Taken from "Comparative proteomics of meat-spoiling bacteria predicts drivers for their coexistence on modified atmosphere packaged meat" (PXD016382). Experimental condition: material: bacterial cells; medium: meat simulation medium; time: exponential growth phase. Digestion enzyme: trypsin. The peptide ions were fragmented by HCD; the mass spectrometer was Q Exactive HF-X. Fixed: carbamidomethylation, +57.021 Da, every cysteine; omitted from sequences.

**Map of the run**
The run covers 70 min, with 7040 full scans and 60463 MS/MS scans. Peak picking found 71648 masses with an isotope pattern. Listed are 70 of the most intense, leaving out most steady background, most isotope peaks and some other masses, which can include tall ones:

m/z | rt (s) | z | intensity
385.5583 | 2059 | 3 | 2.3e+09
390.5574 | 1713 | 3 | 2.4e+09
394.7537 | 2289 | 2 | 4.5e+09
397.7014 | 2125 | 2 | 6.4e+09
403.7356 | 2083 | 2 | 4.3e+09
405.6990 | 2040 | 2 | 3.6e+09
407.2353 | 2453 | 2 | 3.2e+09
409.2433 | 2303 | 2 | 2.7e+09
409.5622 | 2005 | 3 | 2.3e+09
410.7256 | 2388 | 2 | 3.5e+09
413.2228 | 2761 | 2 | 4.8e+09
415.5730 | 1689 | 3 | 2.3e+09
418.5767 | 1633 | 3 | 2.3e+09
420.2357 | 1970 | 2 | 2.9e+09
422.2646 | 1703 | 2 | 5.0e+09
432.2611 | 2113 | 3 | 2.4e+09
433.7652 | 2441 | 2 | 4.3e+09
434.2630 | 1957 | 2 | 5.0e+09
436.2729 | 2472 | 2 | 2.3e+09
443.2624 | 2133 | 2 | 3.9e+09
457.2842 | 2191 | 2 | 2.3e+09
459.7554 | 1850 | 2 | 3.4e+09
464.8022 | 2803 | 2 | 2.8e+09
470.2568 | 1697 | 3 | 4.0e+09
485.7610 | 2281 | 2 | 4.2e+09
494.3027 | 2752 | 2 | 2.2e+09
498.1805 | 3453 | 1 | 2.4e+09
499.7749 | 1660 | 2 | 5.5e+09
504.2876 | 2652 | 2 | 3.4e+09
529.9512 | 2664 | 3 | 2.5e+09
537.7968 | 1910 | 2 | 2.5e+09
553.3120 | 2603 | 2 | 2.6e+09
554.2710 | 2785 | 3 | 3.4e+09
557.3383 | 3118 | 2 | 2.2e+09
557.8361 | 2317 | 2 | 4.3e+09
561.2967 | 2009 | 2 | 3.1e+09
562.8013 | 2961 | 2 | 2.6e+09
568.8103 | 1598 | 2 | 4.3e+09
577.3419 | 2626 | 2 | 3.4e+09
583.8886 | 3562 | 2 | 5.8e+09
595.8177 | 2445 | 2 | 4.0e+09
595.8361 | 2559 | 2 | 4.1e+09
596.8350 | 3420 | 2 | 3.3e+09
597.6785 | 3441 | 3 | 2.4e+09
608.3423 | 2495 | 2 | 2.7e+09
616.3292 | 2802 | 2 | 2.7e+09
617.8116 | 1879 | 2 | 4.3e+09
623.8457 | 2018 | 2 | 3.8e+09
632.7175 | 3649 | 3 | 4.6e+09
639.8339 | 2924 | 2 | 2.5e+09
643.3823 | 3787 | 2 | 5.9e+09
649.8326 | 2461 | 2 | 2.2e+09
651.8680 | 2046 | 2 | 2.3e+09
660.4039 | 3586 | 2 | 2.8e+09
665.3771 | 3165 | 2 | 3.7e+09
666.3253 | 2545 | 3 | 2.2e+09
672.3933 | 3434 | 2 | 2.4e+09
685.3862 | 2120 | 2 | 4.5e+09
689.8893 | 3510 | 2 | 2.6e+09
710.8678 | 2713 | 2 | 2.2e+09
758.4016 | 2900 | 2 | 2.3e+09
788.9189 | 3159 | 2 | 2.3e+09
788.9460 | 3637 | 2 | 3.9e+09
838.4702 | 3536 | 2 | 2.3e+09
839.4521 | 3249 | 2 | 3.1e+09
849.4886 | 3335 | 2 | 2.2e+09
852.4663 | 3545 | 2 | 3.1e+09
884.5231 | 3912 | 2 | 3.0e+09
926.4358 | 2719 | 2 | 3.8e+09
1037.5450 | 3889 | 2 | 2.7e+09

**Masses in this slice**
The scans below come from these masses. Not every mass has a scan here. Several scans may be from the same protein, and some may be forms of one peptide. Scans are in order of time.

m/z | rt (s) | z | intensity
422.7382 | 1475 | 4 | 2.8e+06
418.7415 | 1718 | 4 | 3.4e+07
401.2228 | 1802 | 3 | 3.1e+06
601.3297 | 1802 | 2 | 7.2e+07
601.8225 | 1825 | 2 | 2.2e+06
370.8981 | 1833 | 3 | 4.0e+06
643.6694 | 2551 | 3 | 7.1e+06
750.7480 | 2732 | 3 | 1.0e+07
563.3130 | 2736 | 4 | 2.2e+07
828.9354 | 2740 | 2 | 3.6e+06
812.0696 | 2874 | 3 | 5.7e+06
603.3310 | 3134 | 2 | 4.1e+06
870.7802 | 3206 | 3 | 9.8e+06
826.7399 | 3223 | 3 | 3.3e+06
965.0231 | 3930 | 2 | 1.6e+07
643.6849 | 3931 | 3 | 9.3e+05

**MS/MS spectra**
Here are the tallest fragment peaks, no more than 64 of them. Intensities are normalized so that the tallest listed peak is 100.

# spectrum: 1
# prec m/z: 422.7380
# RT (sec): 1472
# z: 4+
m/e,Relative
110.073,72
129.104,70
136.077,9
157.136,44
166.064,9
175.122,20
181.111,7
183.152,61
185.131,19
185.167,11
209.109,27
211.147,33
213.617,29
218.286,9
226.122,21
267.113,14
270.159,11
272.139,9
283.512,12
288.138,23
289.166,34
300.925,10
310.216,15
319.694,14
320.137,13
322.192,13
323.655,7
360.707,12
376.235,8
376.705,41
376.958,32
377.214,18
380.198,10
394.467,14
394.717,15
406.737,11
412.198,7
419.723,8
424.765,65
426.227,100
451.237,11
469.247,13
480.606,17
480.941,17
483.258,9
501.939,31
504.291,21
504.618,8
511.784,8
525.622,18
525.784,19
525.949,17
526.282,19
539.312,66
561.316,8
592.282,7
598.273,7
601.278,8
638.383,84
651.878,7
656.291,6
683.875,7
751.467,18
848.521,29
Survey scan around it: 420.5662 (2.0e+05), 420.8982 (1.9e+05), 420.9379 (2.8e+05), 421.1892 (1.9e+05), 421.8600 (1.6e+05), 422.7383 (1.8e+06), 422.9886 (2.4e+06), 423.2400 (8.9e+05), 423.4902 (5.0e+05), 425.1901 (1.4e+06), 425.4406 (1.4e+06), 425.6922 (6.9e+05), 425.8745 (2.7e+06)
Assigned peaks:
* 175.122 = y(1) +R
* 289.166 = y(2) +N
* 426.227 = y(3) +H
* 213.617 = y(3)^2
* 539.312 = y(4) +I
* 270.159 = y(4)^2
* 638.383 = y(5) +V
* 319.694 = y(5)^2
* 751.467 = y(6) +I
* 376.235 = y(6)^2
* 848.521 = y(7) +P
* 424.765 = y(7)^2
* 283.512 = y(7)^3
* 683.875 = y(11)^2
* 501.939 = y(12)^3 +H
* 376.705 = y(12)^4
* 525.622 = y(13)^3 +A
* 394.467 = y(13)^4
* 185.131 = b(2) +LA
* 322.192 = b(3) +H
* 451.237 = b(4) +E
* 226.122 = b(4)^2
* 598.273 = b(5) +M(ox)
* 525.784 = b(9)^2
* 272.139 = y(2)-NH3
* 651.878 = y(11)-CH4SO^2
* 412.198 = b(7)-NH3^2
* 157.136 = a(2)
* 406.737 = precursor-CH4SO^4
* 183.152 = int PI-CO
* 211.147 = int PI
* 267.113 = int HE
* 310.216 = int PIV
* 110.073 = imm(H)
* 376.958 = y(12)^4 isotope
* 394.717 = y(13)^4 isotope
* 526.282 = b(9)^2 isotope
Best candidate: LAHEM(ox)NKPIVIHNR
Estimated probability: 0.99
Source protein: TatD family deoxyribonuclease (CNY62_06120, A0A1D2KFH0)

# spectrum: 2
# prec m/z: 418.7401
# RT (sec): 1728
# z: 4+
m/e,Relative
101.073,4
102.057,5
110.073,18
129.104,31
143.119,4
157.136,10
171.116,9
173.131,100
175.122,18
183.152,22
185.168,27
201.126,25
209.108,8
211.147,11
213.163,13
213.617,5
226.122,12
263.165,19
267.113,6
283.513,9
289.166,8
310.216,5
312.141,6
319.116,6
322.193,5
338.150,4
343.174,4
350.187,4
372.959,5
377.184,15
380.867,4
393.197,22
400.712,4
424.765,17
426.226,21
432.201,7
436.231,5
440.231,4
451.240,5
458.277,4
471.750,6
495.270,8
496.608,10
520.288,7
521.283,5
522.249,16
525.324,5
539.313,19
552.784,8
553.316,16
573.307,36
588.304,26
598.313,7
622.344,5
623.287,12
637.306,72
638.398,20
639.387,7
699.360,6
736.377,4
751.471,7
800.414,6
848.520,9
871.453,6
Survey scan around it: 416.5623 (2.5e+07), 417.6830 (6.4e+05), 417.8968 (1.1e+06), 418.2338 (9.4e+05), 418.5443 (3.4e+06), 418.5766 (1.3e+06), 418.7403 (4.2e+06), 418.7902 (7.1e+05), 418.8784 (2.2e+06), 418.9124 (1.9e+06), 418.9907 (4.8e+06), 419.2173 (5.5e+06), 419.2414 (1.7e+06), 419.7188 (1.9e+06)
Relative to scan 1, this peptide measures about 15.99 Da lighter. The peaks in common include that scan's y(2), y(3), y(3)^2, y(4), y(6), y(7), y(7)^2 and y(7)^3. Shifted by that mass, divided by the ion's charge: scan 1's y(12)^3 to 496.608, y(13)^3 to 520.288.
Assigned peaks:
* 175.122 = y(1) +R
* 289.166 = y(2) +N
* 426.226 = y(3) +H
* 213.617 = y(3)^2
* 539.313 = y(4) +I
* 751.471 = y(6) +IV
* 848.520 = y(7) +P
* 424.765 = y(7)^2
* 283.513 = y(7)^3
* 496.608 = y(12)^3
* 520.288 = y(13)^3 +A
* 322.193 = b(3) +LAH
* 451.240 = b(4) +E
* 226.122 = b(4)^2
* 157.136 = a(2)
* 310.216 = int PIV
* 338.150 = int AHE
* 102.057 = imm(E)
* 110.073 = imm(H)
Best candidate: LAHEMNKPIVIHNR
Estimated probability: 0.99
Source protein: TatD family deoxyribonuclease (CNY62_06120, A0A1D2KFH0)
Probable co-eluting peptide: VIVAATTGGHTAR, 3+, precursor 418.58. Ions: b(2) 213.163, y(6) 598.313, y(7) 699.360, y(8) 800.414, y(9) 871.453

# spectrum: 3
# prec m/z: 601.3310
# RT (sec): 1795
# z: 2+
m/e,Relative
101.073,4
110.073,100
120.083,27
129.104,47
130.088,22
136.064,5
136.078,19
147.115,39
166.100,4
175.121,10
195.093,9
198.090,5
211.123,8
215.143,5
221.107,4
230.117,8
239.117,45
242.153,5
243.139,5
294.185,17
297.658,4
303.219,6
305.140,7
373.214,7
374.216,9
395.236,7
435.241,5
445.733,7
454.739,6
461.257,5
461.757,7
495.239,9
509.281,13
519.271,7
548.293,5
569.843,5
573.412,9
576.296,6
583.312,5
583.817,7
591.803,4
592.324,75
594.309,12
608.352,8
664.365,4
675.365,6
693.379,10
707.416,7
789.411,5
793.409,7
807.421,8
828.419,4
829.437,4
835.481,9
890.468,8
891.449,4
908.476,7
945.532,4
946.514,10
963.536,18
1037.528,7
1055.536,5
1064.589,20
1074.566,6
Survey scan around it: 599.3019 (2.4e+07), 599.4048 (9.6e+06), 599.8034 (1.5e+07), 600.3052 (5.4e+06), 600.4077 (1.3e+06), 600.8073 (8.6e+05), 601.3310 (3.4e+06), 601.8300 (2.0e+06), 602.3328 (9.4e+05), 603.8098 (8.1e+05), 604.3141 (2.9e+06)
Assigned peaks:
* 147.115 = y(1) +K
* 294.185 = y(2) +F
* 395.236 = y(3) +T
* 509.281 = y(4) +N
* 608.352 = y(5) +V
* 707.416 = y(6) +V
* 835.481 = y(7) +Q
* 963.536 = y(8) +Q
* 1064.589 = y(9) +T
* 239.117 = b(2) +HT
* 495.239 = b(4) +QQ
* 594.309 = b(5) +V
* 297.658 = b(5)^2
* 693.379 = b(6) +V
* 807.421 = b(7) +N
* 908.476 = b(8) +T
* 454.739 = b(8)^2
* 1055.536 = b(9) +F
* 129.104 = y(1)-H2O
* 130.088 = y(1)-NH3
* 945.532 = y(8)-H2O
* 946.514 = y(8)-NH3
* 221.107 = b(2)-H2O
* 576.296 = b(5)-H2O
* 675.365 = b(6)-H2O
* 789.411 = b(7)-H2O
* 890.468 = b(8)-H2O
* 891.449 = b(8)-NH3
* 445.733 = b(8)-H2O^2
* 1037.528 = b(9)-H2O
* 519.271 = b(9)-H2O^2
* 211.123 = a(2)
* 592.324 = precursor-H2O^2
* 230.117 = int TQ
* 101.073 = imm(Q)
* 110.073 = imm(H)
* 120.083 = imm(F)
Best candidate: HTQQVVNTFK
Estimated probability: 0.99
Source protein: RidA family protein (CNY62_07760, A0A1D2LKI5)

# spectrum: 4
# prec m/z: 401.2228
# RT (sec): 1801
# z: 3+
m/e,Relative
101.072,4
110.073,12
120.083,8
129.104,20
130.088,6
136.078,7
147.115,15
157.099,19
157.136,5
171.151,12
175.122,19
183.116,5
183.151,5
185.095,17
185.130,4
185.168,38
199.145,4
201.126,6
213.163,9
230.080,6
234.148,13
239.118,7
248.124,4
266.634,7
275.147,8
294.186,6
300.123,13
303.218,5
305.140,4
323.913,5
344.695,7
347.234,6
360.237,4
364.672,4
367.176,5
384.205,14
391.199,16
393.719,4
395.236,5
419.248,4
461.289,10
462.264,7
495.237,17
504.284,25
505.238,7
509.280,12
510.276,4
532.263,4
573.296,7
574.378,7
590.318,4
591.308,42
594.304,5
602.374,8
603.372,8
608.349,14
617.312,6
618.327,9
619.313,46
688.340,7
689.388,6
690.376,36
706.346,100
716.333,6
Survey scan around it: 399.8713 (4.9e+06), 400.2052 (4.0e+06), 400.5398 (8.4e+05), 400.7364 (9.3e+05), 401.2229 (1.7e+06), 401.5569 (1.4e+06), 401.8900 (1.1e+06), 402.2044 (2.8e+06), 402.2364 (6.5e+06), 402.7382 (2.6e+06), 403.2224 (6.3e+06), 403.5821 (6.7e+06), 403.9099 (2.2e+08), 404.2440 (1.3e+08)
The same neutral mass as scan 3, at another charge and at about the same time. The peaks in common include scan 3's b(2), b(4), b(5), y(1), y(2), y(3), y(4) and y(5).
Assigned peaks:
* 147.115 = y(1) +K
* 294.186 = y(2) +F
* 395.236 = y(3) +T
* 509.280 = y(4) +N
* 608.349 = y(5) +V
* 239.118 = b(2) +HT
* 367.176 = b(3) +Q
* 495.237 = b(4) +Q
* 248.124 = b(4)^2
* 594.304 = b(5) +V
* 129.104 = y(1)-H2O
* 130.088 = y(1)-NH3
* 101.072 = imm(Q)
* 110.073 = imm(H)
* 120.083 = imm(F)
Best candidate: HTQQVVNTFK
Estimated probability: 0.99
Source protein: RidA family protein (CNY62_07760, A0A1D2LKI5)

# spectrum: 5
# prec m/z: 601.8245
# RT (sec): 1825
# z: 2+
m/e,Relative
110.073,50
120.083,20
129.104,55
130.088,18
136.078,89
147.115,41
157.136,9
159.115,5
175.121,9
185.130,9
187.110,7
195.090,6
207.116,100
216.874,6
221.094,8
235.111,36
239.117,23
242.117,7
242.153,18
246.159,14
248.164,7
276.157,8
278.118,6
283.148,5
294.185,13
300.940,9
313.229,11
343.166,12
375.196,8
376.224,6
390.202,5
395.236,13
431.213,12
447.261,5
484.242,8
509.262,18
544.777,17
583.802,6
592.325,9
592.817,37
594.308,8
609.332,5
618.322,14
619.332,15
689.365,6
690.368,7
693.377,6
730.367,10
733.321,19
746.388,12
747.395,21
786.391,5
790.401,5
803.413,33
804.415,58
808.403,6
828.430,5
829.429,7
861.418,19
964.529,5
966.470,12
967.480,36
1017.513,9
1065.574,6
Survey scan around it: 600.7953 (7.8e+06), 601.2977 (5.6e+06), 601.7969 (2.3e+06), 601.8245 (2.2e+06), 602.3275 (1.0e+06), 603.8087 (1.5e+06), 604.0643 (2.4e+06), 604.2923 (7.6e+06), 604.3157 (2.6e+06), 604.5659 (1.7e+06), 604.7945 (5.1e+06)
Relative to scan 3, this peptide measures about 0.99 Da heavier. Shared peaks include that scan's b(2), b(5), b(6), y(1), y(2) and y(3). Moved by the same mass: scan 3's b(7) to 808.403, y(5) to 609.332, y(8) to 964.529, y(9) to 1065.574.
Assigned peaks:
* 147.115 = y(1) +K
* 294.185 = y(2) +F
* 395.236 = y(3) +T
* 609.332 = y(5) +VN(deam)
* 964.529 = y(8) +QQV
* 1065.574 = y(9) +T
* 239.117 = b(2) +HT
* 594.308 = b(5) +QQV
* 693.377 = b(6) +V
* 808.403 = b(7) +N(deam)
* 129.104 = y(1)-H2O
* 130.088 = y(1)-NH3
* 790.401 = b(7)-H2O
* 592.817 = precursor-H2O^2
* 110.073 = imm(H)
* 120.083 = imm(F)
Best candidate: HTQQVVN(deam)TFK
Estimated probability: 0.99
Source protein: RidA family protein (CNY62_07760, A0A1D2LKI5)

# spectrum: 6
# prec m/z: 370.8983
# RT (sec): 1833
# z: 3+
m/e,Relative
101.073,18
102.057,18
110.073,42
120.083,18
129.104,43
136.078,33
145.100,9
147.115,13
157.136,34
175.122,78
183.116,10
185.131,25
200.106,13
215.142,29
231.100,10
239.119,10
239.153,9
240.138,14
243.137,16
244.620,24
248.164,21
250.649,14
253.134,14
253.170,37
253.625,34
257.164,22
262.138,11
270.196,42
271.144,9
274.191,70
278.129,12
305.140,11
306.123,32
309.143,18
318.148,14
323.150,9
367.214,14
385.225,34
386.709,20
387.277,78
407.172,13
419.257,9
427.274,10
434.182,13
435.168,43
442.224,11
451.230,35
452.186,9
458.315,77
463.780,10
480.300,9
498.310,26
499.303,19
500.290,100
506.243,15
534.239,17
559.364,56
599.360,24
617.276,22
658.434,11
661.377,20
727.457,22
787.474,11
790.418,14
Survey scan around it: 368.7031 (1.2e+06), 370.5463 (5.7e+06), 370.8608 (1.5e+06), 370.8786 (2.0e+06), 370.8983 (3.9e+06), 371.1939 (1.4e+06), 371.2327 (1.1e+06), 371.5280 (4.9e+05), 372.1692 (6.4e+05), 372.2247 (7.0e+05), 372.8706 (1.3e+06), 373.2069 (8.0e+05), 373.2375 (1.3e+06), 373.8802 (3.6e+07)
Assigned peaks:
* 175.122 = y(1) +R
* 500.290 = y(4) +PID
* 250.649 = y(4)^2
* 599.360 = y(5) +V
* 727.457 = y(6) +K
* 463.780 = y(8)^2 +AQ
* 499.303 = y(9)^2 +A
* 185.131 = b(2) +IA
* 385.225 = y(3)-H2O
* 419.257 = y(7)-H2O^2
* 157.136 = a(2)
* 271.144 = int AAQ
* 427.274 = int AQKV
* 101.073 = imm(Q)
Best candidate: IAAQKVPIDR
Estimated probability: 0.99
Source protein: TatD family deoxyribonuclease (CNY62_06120, A0A1D2KFH0)

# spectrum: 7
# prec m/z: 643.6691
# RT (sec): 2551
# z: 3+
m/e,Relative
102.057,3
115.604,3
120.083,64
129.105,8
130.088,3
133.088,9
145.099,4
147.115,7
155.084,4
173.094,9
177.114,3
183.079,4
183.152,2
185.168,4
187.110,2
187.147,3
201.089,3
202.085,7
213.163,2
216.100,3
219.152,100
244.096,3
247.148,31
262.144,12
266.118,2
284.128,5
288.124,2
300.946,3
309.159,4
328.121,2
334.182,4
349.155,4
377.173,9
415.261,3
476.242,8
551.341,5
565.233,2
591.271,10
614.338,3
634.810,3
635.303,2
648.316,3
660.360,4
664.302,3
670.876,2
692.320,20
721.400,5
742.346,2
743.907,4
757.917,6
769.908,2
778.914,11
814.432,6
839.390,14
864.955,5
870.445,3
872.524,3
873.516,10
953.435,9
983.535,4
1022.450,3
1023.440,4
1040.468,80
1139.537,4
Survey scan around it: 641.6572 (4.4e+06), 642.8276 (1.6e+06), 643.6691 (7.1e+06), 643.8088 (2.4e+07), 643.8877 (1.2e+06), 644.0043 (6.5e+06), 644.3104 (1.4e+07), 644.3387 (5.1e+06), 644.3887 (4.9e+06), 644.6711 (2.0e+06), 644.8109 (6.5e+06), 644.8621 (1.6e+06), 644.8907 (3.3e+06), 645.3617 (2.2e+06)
Assigned peaks:
* 147.115 = y(1) +K
* 742.346 = y(6)
* 870.445 = y(7) +K
* 983.535 = y(8) +L
* 614.338 = y(10)^2 +MI
* 670.876 = y(11)^2 +L
* 721.400 = y(12)^2 +T
* 778.914 = y(13)^2 +D
* 814.432 = y(14)^2 +A
* 864.955 = y(15)^2 +T
* 201.089 = b(2) +EA
* 129.105 = y(1)-H2O
* 130.088 = y(1)-NH3
* 769.908 = y(13)-H2O^2
* 183.079 = b(2)-H2O
* 284.128 = b(3)-H2O
* 102.057 = a(1)
* 173.094 = a(2)
Best candidate: EATADTLMILKEEHAEK
Estimated probability: 0.90
Source protein: TatD family deoxyribonuclease (CNY62_06120, A0A1D2KFH0)
Probable co-eluting peptide: FVSNFTDVDDK, 2+, precursor 643.81. Ions: b(2) 247.148, y(2) 262.144, b(3) 334.182, y(3) 377.173, y(4) 476.242, y(5) 591.271, y(6) 692.320, y(7) 839.390, y(8) 953.435, y(9) 1040.468, y(10) 1139.537

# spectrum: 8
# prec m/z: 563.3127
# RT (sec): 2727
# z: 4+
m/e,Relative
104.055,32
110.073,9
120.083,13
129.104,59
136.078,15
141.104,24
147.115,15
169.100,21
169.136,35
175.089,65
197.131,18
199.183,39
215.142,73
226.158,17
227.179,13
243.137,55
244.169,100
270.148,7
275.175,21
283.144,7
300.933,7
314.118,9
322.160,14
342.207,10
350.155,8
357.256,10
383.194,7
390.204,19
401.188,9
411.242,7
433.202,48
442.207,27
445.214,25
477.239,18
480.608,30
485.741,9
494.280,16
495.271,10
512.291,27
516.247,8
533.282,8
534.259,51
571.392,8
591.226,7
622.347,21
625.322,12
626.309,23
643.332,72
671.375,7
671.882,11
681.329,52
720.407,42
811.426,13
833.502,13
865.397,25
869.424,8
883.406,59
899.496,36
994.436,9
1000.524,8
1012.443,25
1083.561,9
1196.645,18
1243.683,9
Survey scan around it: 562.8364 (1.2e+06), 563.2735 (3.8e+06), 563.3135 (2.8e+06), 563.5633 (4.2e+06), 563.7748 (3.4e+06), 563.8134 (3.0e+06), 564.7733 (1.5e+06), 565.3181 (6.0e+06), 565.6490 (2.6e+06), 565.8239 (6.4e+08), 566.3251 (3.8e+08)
Assigned peaks:
* 147.115 = y(1) +K
* 244.169 = y(2) +P
* 357.256 = y(3) +I
* 571.392 = y(5) +TI
* 1243.683 = y(11)
* 622.347 = y(11)^2
* 671.882 = y(12)^2 +V
* 720.407 = y(13)^2 +P
* 480.608 = y(13)^3
* 411.242 = b(4)
* 512.291 = b(5) +T
* 643.332 = b(6) +M
* 811.426 = b(8) +PA
* 129.104 = y(1)-H2O
* 226.158 = y(2)-H2O
* 494.280 = b(5)-H2O
* 625.322 = b(6)-H2O
* 626.309 = b(6)-NH3
* 495.271 = b(10)-H2O^2
* 270.148 = int PAT
* 283.144 = int NPA
* 401.188 = int PATM
* 104.055 = imm(M)
* 110.073 = imm(H)
* 136.078 = imm(Y)
Best candidate: KNPATMPAPVGEYSHVTIIPK
Estimated probability: 0.99
Source protein: RidA family protein (CNY62_07760, A0A1D2LKI5)

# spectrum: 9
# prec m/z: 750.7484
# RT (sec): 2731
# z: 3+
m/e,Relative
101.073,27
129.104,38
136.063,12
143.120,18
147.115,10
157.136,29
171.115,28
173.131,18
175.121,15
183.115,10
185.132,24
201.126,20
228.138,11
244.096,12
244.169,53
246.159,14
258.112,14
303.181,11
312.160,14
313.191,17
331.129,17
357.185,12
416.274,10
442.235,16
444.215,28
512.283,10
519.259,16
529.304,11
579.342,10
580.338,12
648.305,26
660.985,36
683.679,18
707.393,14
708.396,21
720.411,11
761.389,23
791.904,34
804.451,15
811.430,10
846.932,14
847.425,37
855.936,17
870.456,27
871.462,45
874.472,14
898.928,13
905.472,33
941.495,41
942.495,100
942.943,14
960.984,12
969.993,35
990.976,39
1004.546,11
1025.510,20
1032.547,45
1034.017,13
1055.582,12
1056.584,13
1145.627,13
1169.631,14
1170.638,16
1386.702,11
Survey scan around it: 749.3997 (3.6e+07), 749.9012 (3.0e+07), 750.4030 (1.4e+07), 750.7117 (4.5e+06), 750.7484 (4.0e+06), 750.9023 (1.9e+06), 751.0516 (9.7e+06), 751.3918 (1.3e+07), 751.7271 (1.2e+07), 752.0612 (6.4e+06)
Same neutral mass as scan 8, at another charge and at about the same time. The peaks in common include that scan's b(5), b(8), y(1), y(2) and y(13)^2.
Assigned peaks:
* 147.115 = y(1) +K
* 244.169 = y(2) +P
* 529.304 = y(9)^2
* 720.411 = y(13)^2
* 804.451 = y(15)^2 +PA
* 1004.546 = y(19)^2
* 512.283 = b(5)
* 811.430 = b(8) +MPA
* 129.104 = y(1)-H2O
* 1169.631 = y(10)-NH3
* 1170.638 = y(10)-NH3 isotope
Best candidate: KNPATMPAPVGEYSHVTIIPK
Estimated probability: 0.90
Source protein: RidA family protein (CNY62_07760, A0A1D2LKI5)
Probable co-eluting peptide: LAQEVQGNEHISALIESEQR, 3+, precursor 751.06. Ions: y(1) 175.121, b(2) 185.132, y(2) 303.181, b(3) 313.191, b(4) 442.235, y(4) 519.259, y(5) 648.305, y(6) 761.389, y(7) 874.472, y(9) 1032.547, y(10) 1145.627

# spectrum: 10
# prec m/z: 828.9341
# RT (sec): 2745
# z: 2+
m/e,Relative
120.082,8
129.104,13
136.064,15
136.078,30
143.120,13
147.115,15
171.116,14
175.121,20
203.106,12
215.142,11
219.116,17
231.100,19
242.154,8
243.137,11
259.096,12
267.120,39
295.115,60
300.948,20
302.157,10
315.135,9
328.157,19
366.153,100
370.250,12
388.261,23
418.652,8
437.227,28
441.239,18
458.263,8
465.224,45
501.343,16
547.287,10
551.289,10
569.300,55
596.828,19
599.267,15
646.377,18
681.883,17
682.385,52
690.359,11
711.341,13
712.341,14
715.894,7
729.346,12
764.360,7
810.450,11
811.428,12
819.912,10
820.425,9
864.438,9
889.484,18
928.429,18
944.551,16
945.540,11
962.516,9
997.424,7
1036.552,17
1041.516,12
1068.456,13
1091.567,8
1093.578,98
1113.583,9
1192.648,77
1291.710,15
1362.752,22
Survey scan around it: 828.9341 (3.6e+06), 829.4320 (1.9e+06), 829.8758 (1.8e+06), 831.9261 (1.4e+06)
Assigned peaks:
* 175.121 = y(1) +R
* 889.484 = y(7)
* 1036.552 = y(8) +F
* 1093.578 = y(9) +G
* 547.287 = y(9)^2
* 1192.648 = y(10) +V
* 596.828 = y(10)^2
* 1291.710 = y(11) +V
* 1362.752 = y(12) +A
* 681.883 = y(12)^2
* 295.115 = b(2) +YM
* 366.153 = b(3) +A
* 465.224 = b(4) +V
* 267.120 = a(2)
* 437.227 = a(4)
* 820.425 = precursor-NH3^2
* 143.120 = int AV-CO
* 171.116 = int AV
* 203.106 = int ET-CO
* 215.142 = int TI
* 231.100 = int ET
* 259.096 = int EE
* 302.157 = int MAV
* 120.082 = imm(F)
* 136.078 = imm(Y)
Best candidate: YMAVVGFNEETIKR
Estimated probability: 0.99
Source protein: TatD family deoxyribonuclease (CNY62_06120, A0A1D2KFH0)

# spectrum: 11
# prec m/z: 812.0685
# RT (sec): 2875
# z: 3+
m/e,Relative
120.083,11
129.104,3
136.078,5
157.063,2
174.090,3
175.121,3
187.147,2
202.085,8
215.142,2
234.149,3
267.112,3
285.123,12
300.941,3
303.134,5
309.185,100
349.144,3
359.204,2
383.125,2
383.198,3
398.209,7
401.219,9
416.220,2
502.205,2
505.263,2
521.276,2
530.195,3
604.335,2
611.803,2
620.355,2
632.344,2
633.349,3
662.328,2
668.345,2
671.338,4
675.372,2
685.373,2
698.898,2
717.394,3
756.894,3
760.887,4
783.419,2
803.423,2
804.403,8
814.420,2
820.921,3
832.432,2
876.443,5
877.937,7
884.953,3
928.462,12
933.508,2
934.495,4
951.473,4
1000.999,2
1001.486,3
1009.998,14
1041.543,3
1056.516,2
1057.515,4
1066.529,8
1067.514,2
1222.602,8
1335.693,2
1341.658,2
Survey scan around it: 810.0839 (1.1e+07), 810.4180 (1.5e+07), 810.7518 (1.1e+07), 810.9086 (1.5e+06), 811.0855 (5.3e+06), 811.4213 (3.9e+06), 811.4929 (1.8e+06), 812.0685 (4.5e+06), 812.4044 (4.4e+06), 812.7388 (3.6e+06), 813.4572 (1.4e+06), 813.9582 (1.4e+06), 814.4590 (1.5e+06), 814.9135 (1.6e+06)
Assigned peaks:
* 175.121 = y(1) +R
* 401.219 = y(3) +PE
* 685.373 = y(6) +GNI
* 814.420 = y(7) +E
* 951.473 = y(8) +H
* 1222.602 = y(11) +GVD
* 611.803 = y(11)^2
* 1335.693 = y(12) +I
* 668.345 = y(12)^2
* 760.887 = y(14)^2 +GQ
* 804.403 = y(15)^2 +S
* 877.937 = y(16)^2 +F
* 928.462 = y(17)^2 +T
* 1009.998 = y(18)^2 +Y
* 1066.529 = y(19)^2 +L
* 202.085 = b(2) +NS
* 303.134 = b(3) +T
* 416.220 = b(4) +L
* 1000.999 = y(18)-H2O^2
* 1001.486 = y(18)-NH3^2
* 285.123 = b(3)-H2O
* 398.209 = b(4)-H2O
* 662.328 = b(6)-H2O
* 1057.515 = b(20)-NH3^2
* 174.090 = a(2)
* 187.147 = int TL-CO
* 215.142 = int TL
* 267.112 = int HE
* 120.083 = imm(F)
* 136.078 = imm(Y)
Best candidate: NSTLYTFSGQIGVDHEGNIPER
Estimated probability: 0.99
Source protein: RidA family protein (CNY62_07760, A0A1D2LKI5)

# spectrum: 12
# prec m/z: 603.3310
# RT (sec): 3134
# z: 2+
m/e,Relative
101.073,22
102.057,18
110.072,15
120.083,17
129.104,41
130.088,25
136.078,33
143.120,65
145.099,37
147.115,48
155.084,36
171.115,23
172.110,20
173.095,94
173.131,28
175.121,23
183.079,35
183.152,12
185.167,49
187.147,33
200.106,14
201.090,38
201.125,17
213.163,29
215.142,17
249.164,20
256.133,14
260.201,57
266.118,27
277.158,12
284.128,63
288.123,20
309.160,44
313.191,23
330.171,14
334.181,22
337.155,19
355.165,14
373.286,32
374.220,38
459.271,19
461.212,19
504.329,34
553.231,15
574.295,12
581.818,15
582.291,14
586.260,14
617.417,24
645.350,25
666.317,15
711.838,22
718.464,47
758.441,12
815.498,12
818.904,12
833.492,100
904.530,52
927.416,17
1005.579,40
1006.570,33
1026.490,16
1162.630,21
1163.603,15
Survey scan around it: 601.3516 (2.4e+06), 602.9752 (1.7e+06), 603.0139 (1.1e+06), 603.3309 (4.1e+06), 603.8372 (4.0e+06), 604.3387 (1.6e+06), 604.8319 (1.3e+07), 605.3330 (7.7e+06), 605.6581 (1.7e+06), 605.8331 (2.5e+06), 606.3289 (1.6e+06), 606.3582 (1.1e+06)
Against scan 7, the neutral mass is about 723.34 Da lighter. Recurring here: scan 7's b(2) and y(1). Shifted by that mass: that scan's y(8) to 260.201 (y(2) here).
Assigned peaks:
* 147.115 = y(1) +K
* 260.201 = y(2) +L
* 373.286 = y(3) +I
* 504.329 = y(4) +M
* 617.417 = y(5) +L
* 718.464 = y(6) +T
* 833.492 = y(7) +D
* 904.530 = y(8) +A
* 1005.579 = y(9) +T
* 201.090 = b(2) +EA
* 129.104 = y(1)-H2O
* 130.088 = y(1)-NH3
* 183.079 = b(2)-H2O
* 284.128 = b(3)-H2O
* 355.165 = b(4)-H2O
* 102.057 = a(1)
* 173.095 = a(2)
* 288.123 = int TAD
* 330.171 = int DTL
* 459.271 = int TLMI
* 461.212 = int DTLM
Best candidate: EATADTLMILK
Estimated probability: 0.90
Source protein: TatD family deoxyribonuclease (CNY62_06120, A0A1D2KFH0)

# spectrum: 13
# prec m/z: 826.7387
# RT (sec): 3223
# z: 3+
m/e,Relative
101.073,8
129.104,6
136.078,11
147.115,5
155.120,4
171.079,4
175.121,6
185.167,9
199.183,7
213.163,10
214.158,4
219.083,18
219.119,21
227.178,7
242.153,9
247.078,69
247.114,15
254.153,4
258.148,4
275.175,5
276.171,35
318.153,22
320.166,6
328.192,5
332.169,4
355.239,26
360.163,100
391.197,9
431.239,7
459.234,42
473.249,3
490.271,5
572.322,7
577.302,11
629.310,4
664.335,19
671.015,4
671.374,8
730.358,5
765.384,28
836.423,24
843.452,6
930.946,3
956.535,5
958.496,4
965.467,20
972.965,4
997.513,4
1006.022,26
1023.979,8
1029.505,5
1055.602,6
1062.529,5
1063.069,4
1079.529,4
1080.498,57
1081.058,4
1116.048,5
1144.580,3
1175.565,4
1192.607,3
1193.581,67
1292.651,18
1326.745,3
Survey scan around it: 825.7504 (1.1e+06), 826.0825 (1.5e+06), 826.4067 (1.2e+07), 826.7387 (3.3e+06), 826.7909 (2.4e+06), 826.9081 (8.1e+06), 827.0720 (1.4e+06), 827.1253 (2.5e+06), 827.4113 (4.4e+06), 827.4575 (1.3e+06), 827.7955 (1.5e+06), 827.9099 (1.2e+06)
Assigned peaks:
* 147.115 = y(1) +K
* 275.175 = y(2) +Q
* 958.496 = y(9)
* 1144.580 = y(10) +W
* 930.946 = y(16)^2
* 1023.979 = y(18)^2 +GE
* 1116.048 = y(20)^2 +AL
* 247.114 = b(2) +M(ox)V
* 318.153 = b(3) +A
* 431.239 = b(4) +L
* 129.104 = y(1)-H2O
* 258.148 = y(2)-NH3
* 254.153 = b(3)-CH4SO
* 219.119 = a(2)
* 242.153 = int ALG
* 101.073 = imm(Q)
* 136.078 = imm(Y)
Best candidate: M(ox)VALGEMGLDYHWDTAPEAVQK selected as M+1
Estimated probability: 0.90
Source protein: TatD family deoxyribonuclease (CNY62_06120, A0A1D2KFH0)

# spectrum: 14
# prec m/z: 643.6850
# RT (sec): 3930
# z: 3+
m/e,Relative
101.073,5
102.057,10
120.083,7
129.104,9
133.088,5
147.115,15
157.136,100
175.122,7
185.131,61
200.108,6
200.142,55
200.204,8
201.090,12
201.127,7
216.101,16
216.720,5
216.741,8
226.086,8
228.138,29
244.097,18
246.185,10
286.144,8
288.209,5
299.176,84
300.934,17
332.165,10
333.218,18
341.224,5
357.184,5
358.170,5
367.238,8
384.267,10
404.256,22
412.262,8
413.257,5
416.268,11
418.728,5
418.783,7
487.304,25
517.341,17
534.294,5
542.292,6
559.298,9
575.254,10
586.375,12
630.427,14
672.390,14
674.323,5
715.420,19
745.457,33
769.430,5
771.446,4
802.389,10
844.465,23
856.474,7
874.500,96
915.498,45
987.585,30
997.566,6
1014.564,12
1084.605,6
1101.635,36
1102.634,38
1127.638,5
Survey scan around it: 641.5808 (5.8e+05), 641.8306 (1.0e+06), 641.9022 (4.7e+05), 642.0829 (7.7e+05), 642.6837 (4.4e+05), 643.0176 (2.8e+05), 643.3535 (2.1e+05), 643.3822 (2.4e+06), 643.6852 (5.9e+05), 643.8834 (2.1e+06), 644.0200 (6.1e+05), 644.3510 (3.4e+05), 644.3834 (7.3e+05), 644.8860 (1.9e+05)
Assigned peaks:
* 175.122 = y(1) +R
* 288.209 = y(2) +L
* 416.268 = y(3) +Q
* 487.304 = y(4) +A
* 586.375 = y(5) +V
* 715.420 = y(6) +E
* 844.465 = y(7) +E
* 915.498 = y(8) +A
* 1014.564 = y(9) +V
* 244.097 = b(2) +NE
* 575.254 = b(5) +PAY
* 674.323 = b(6) +V
* 802.389 = b(7) +Q
* 226.086 = b(2)-H2O
* 216.101 = a(2)
* 332.165 = int PAY
* 341.224 = int VQL
* 559.298 = int PAYVQ
* 101.073 = imm(Q)
* 102.057 = imm(E)
Best candidate: NEPAYVQLVAEEVAQLR
Estimated probability: 0.99
Source protein: TatD family deoxyribonuclease (CNY62_06120, A0A1D2KFH0)
Probable co-eluting peptide: ALNIEDIIASVK, 2+, precursor 643.38. Ions: y(1) 147.115, b(2) 185.131, y(2) 246.185, b(3) 299.176, y(3) 333.218, y(4) 404.256, b(4) 412.262, y(5) 517.341, y(6) 630.427, y(7) 745.457, y(8) 874.500, y(9) 987.585, y(10) 1101.635

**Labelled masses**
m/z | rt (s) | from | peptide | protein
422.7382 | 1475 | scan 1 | LAHEM(ox)NKPIVIHNR | TatD family deoxyribonuclease (A0A1D2KFH0)
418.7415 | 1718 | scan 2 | LAHEMNKPIVIHNR | TatD family deoxyribonuclease (A0A1D2KFH0)
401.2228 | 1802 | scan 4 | HTQQVVNTFK | RidA family protein (A0A1D2LKI5)
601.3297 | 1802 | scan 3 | HTQQVVNTFK | RidA family protein (A0A1D2LKI5)
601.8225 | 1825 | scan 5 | HTQQVVN(deam)TFK | RidA family protein (A0A1D2LKI5)
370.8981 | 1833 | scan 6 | IAAQKVPIDR | TatD family deoxyribonuclease (A0A1D2KFH0)
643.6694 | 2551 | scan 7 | EATADTLMILKEEHAEK | TatD family deoxyribonuclease (A0A1D2KFH0)
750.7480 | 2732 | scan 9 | KNPATMPAPVGEYSHVTIIPK | RidA family protein (A0A1D2LKI5)
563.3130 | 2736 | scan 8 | KNPATMPAPVGEYSHVTIIPK | RidA family protein (A0A1D2LKI5)
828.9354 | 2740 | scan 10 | YMAVVGFNEETIKR | TatD family deoxyribonuclease (A0A1D2KFH0)
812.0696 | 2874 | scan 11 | NSTLYTFSGQIGVDHEGNIPER | RidA family protein (A0A1D2LKI5)
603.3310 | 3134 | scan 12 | EATADTLMILK | TatD family deoxyribonuclease (A0A1D2KFH0)
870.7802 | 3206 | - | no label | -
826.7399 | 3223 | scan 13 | M(ox)VALGEMGLDYHWDTAPEAVQK selected as M+1 | TatD family deoxyribonuclease (A0A1D2KFH0)
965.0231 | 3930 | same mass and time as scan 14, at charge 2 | NEPAYVQLVAEEVAQLR | TatD family deoxyribonuclease (A0A1D2KFH0)
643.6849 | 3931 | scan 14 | NEPAYVQLVAEEVAQLR | TatD family deoxyribonuclease (A0A1D2KFH0)

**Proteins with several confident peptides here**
- Scans 1, 2, 6, 7, 10, 12, 13 and 14: 7 peptides of TatD family deoxyribonuclease (CNY62_06120, A0A1D2KFH0). These scans cover residues 32-45, 87-108, 117-147, 188-197 and 217-233 of its 258 residues.
- Scans 3, 4, 5, 8, 9 and 11: 3 peptides of RidA family protein (CNY62_07760, A0A1D2LKI5). These scans cover residues 7-59 of its 130 residues.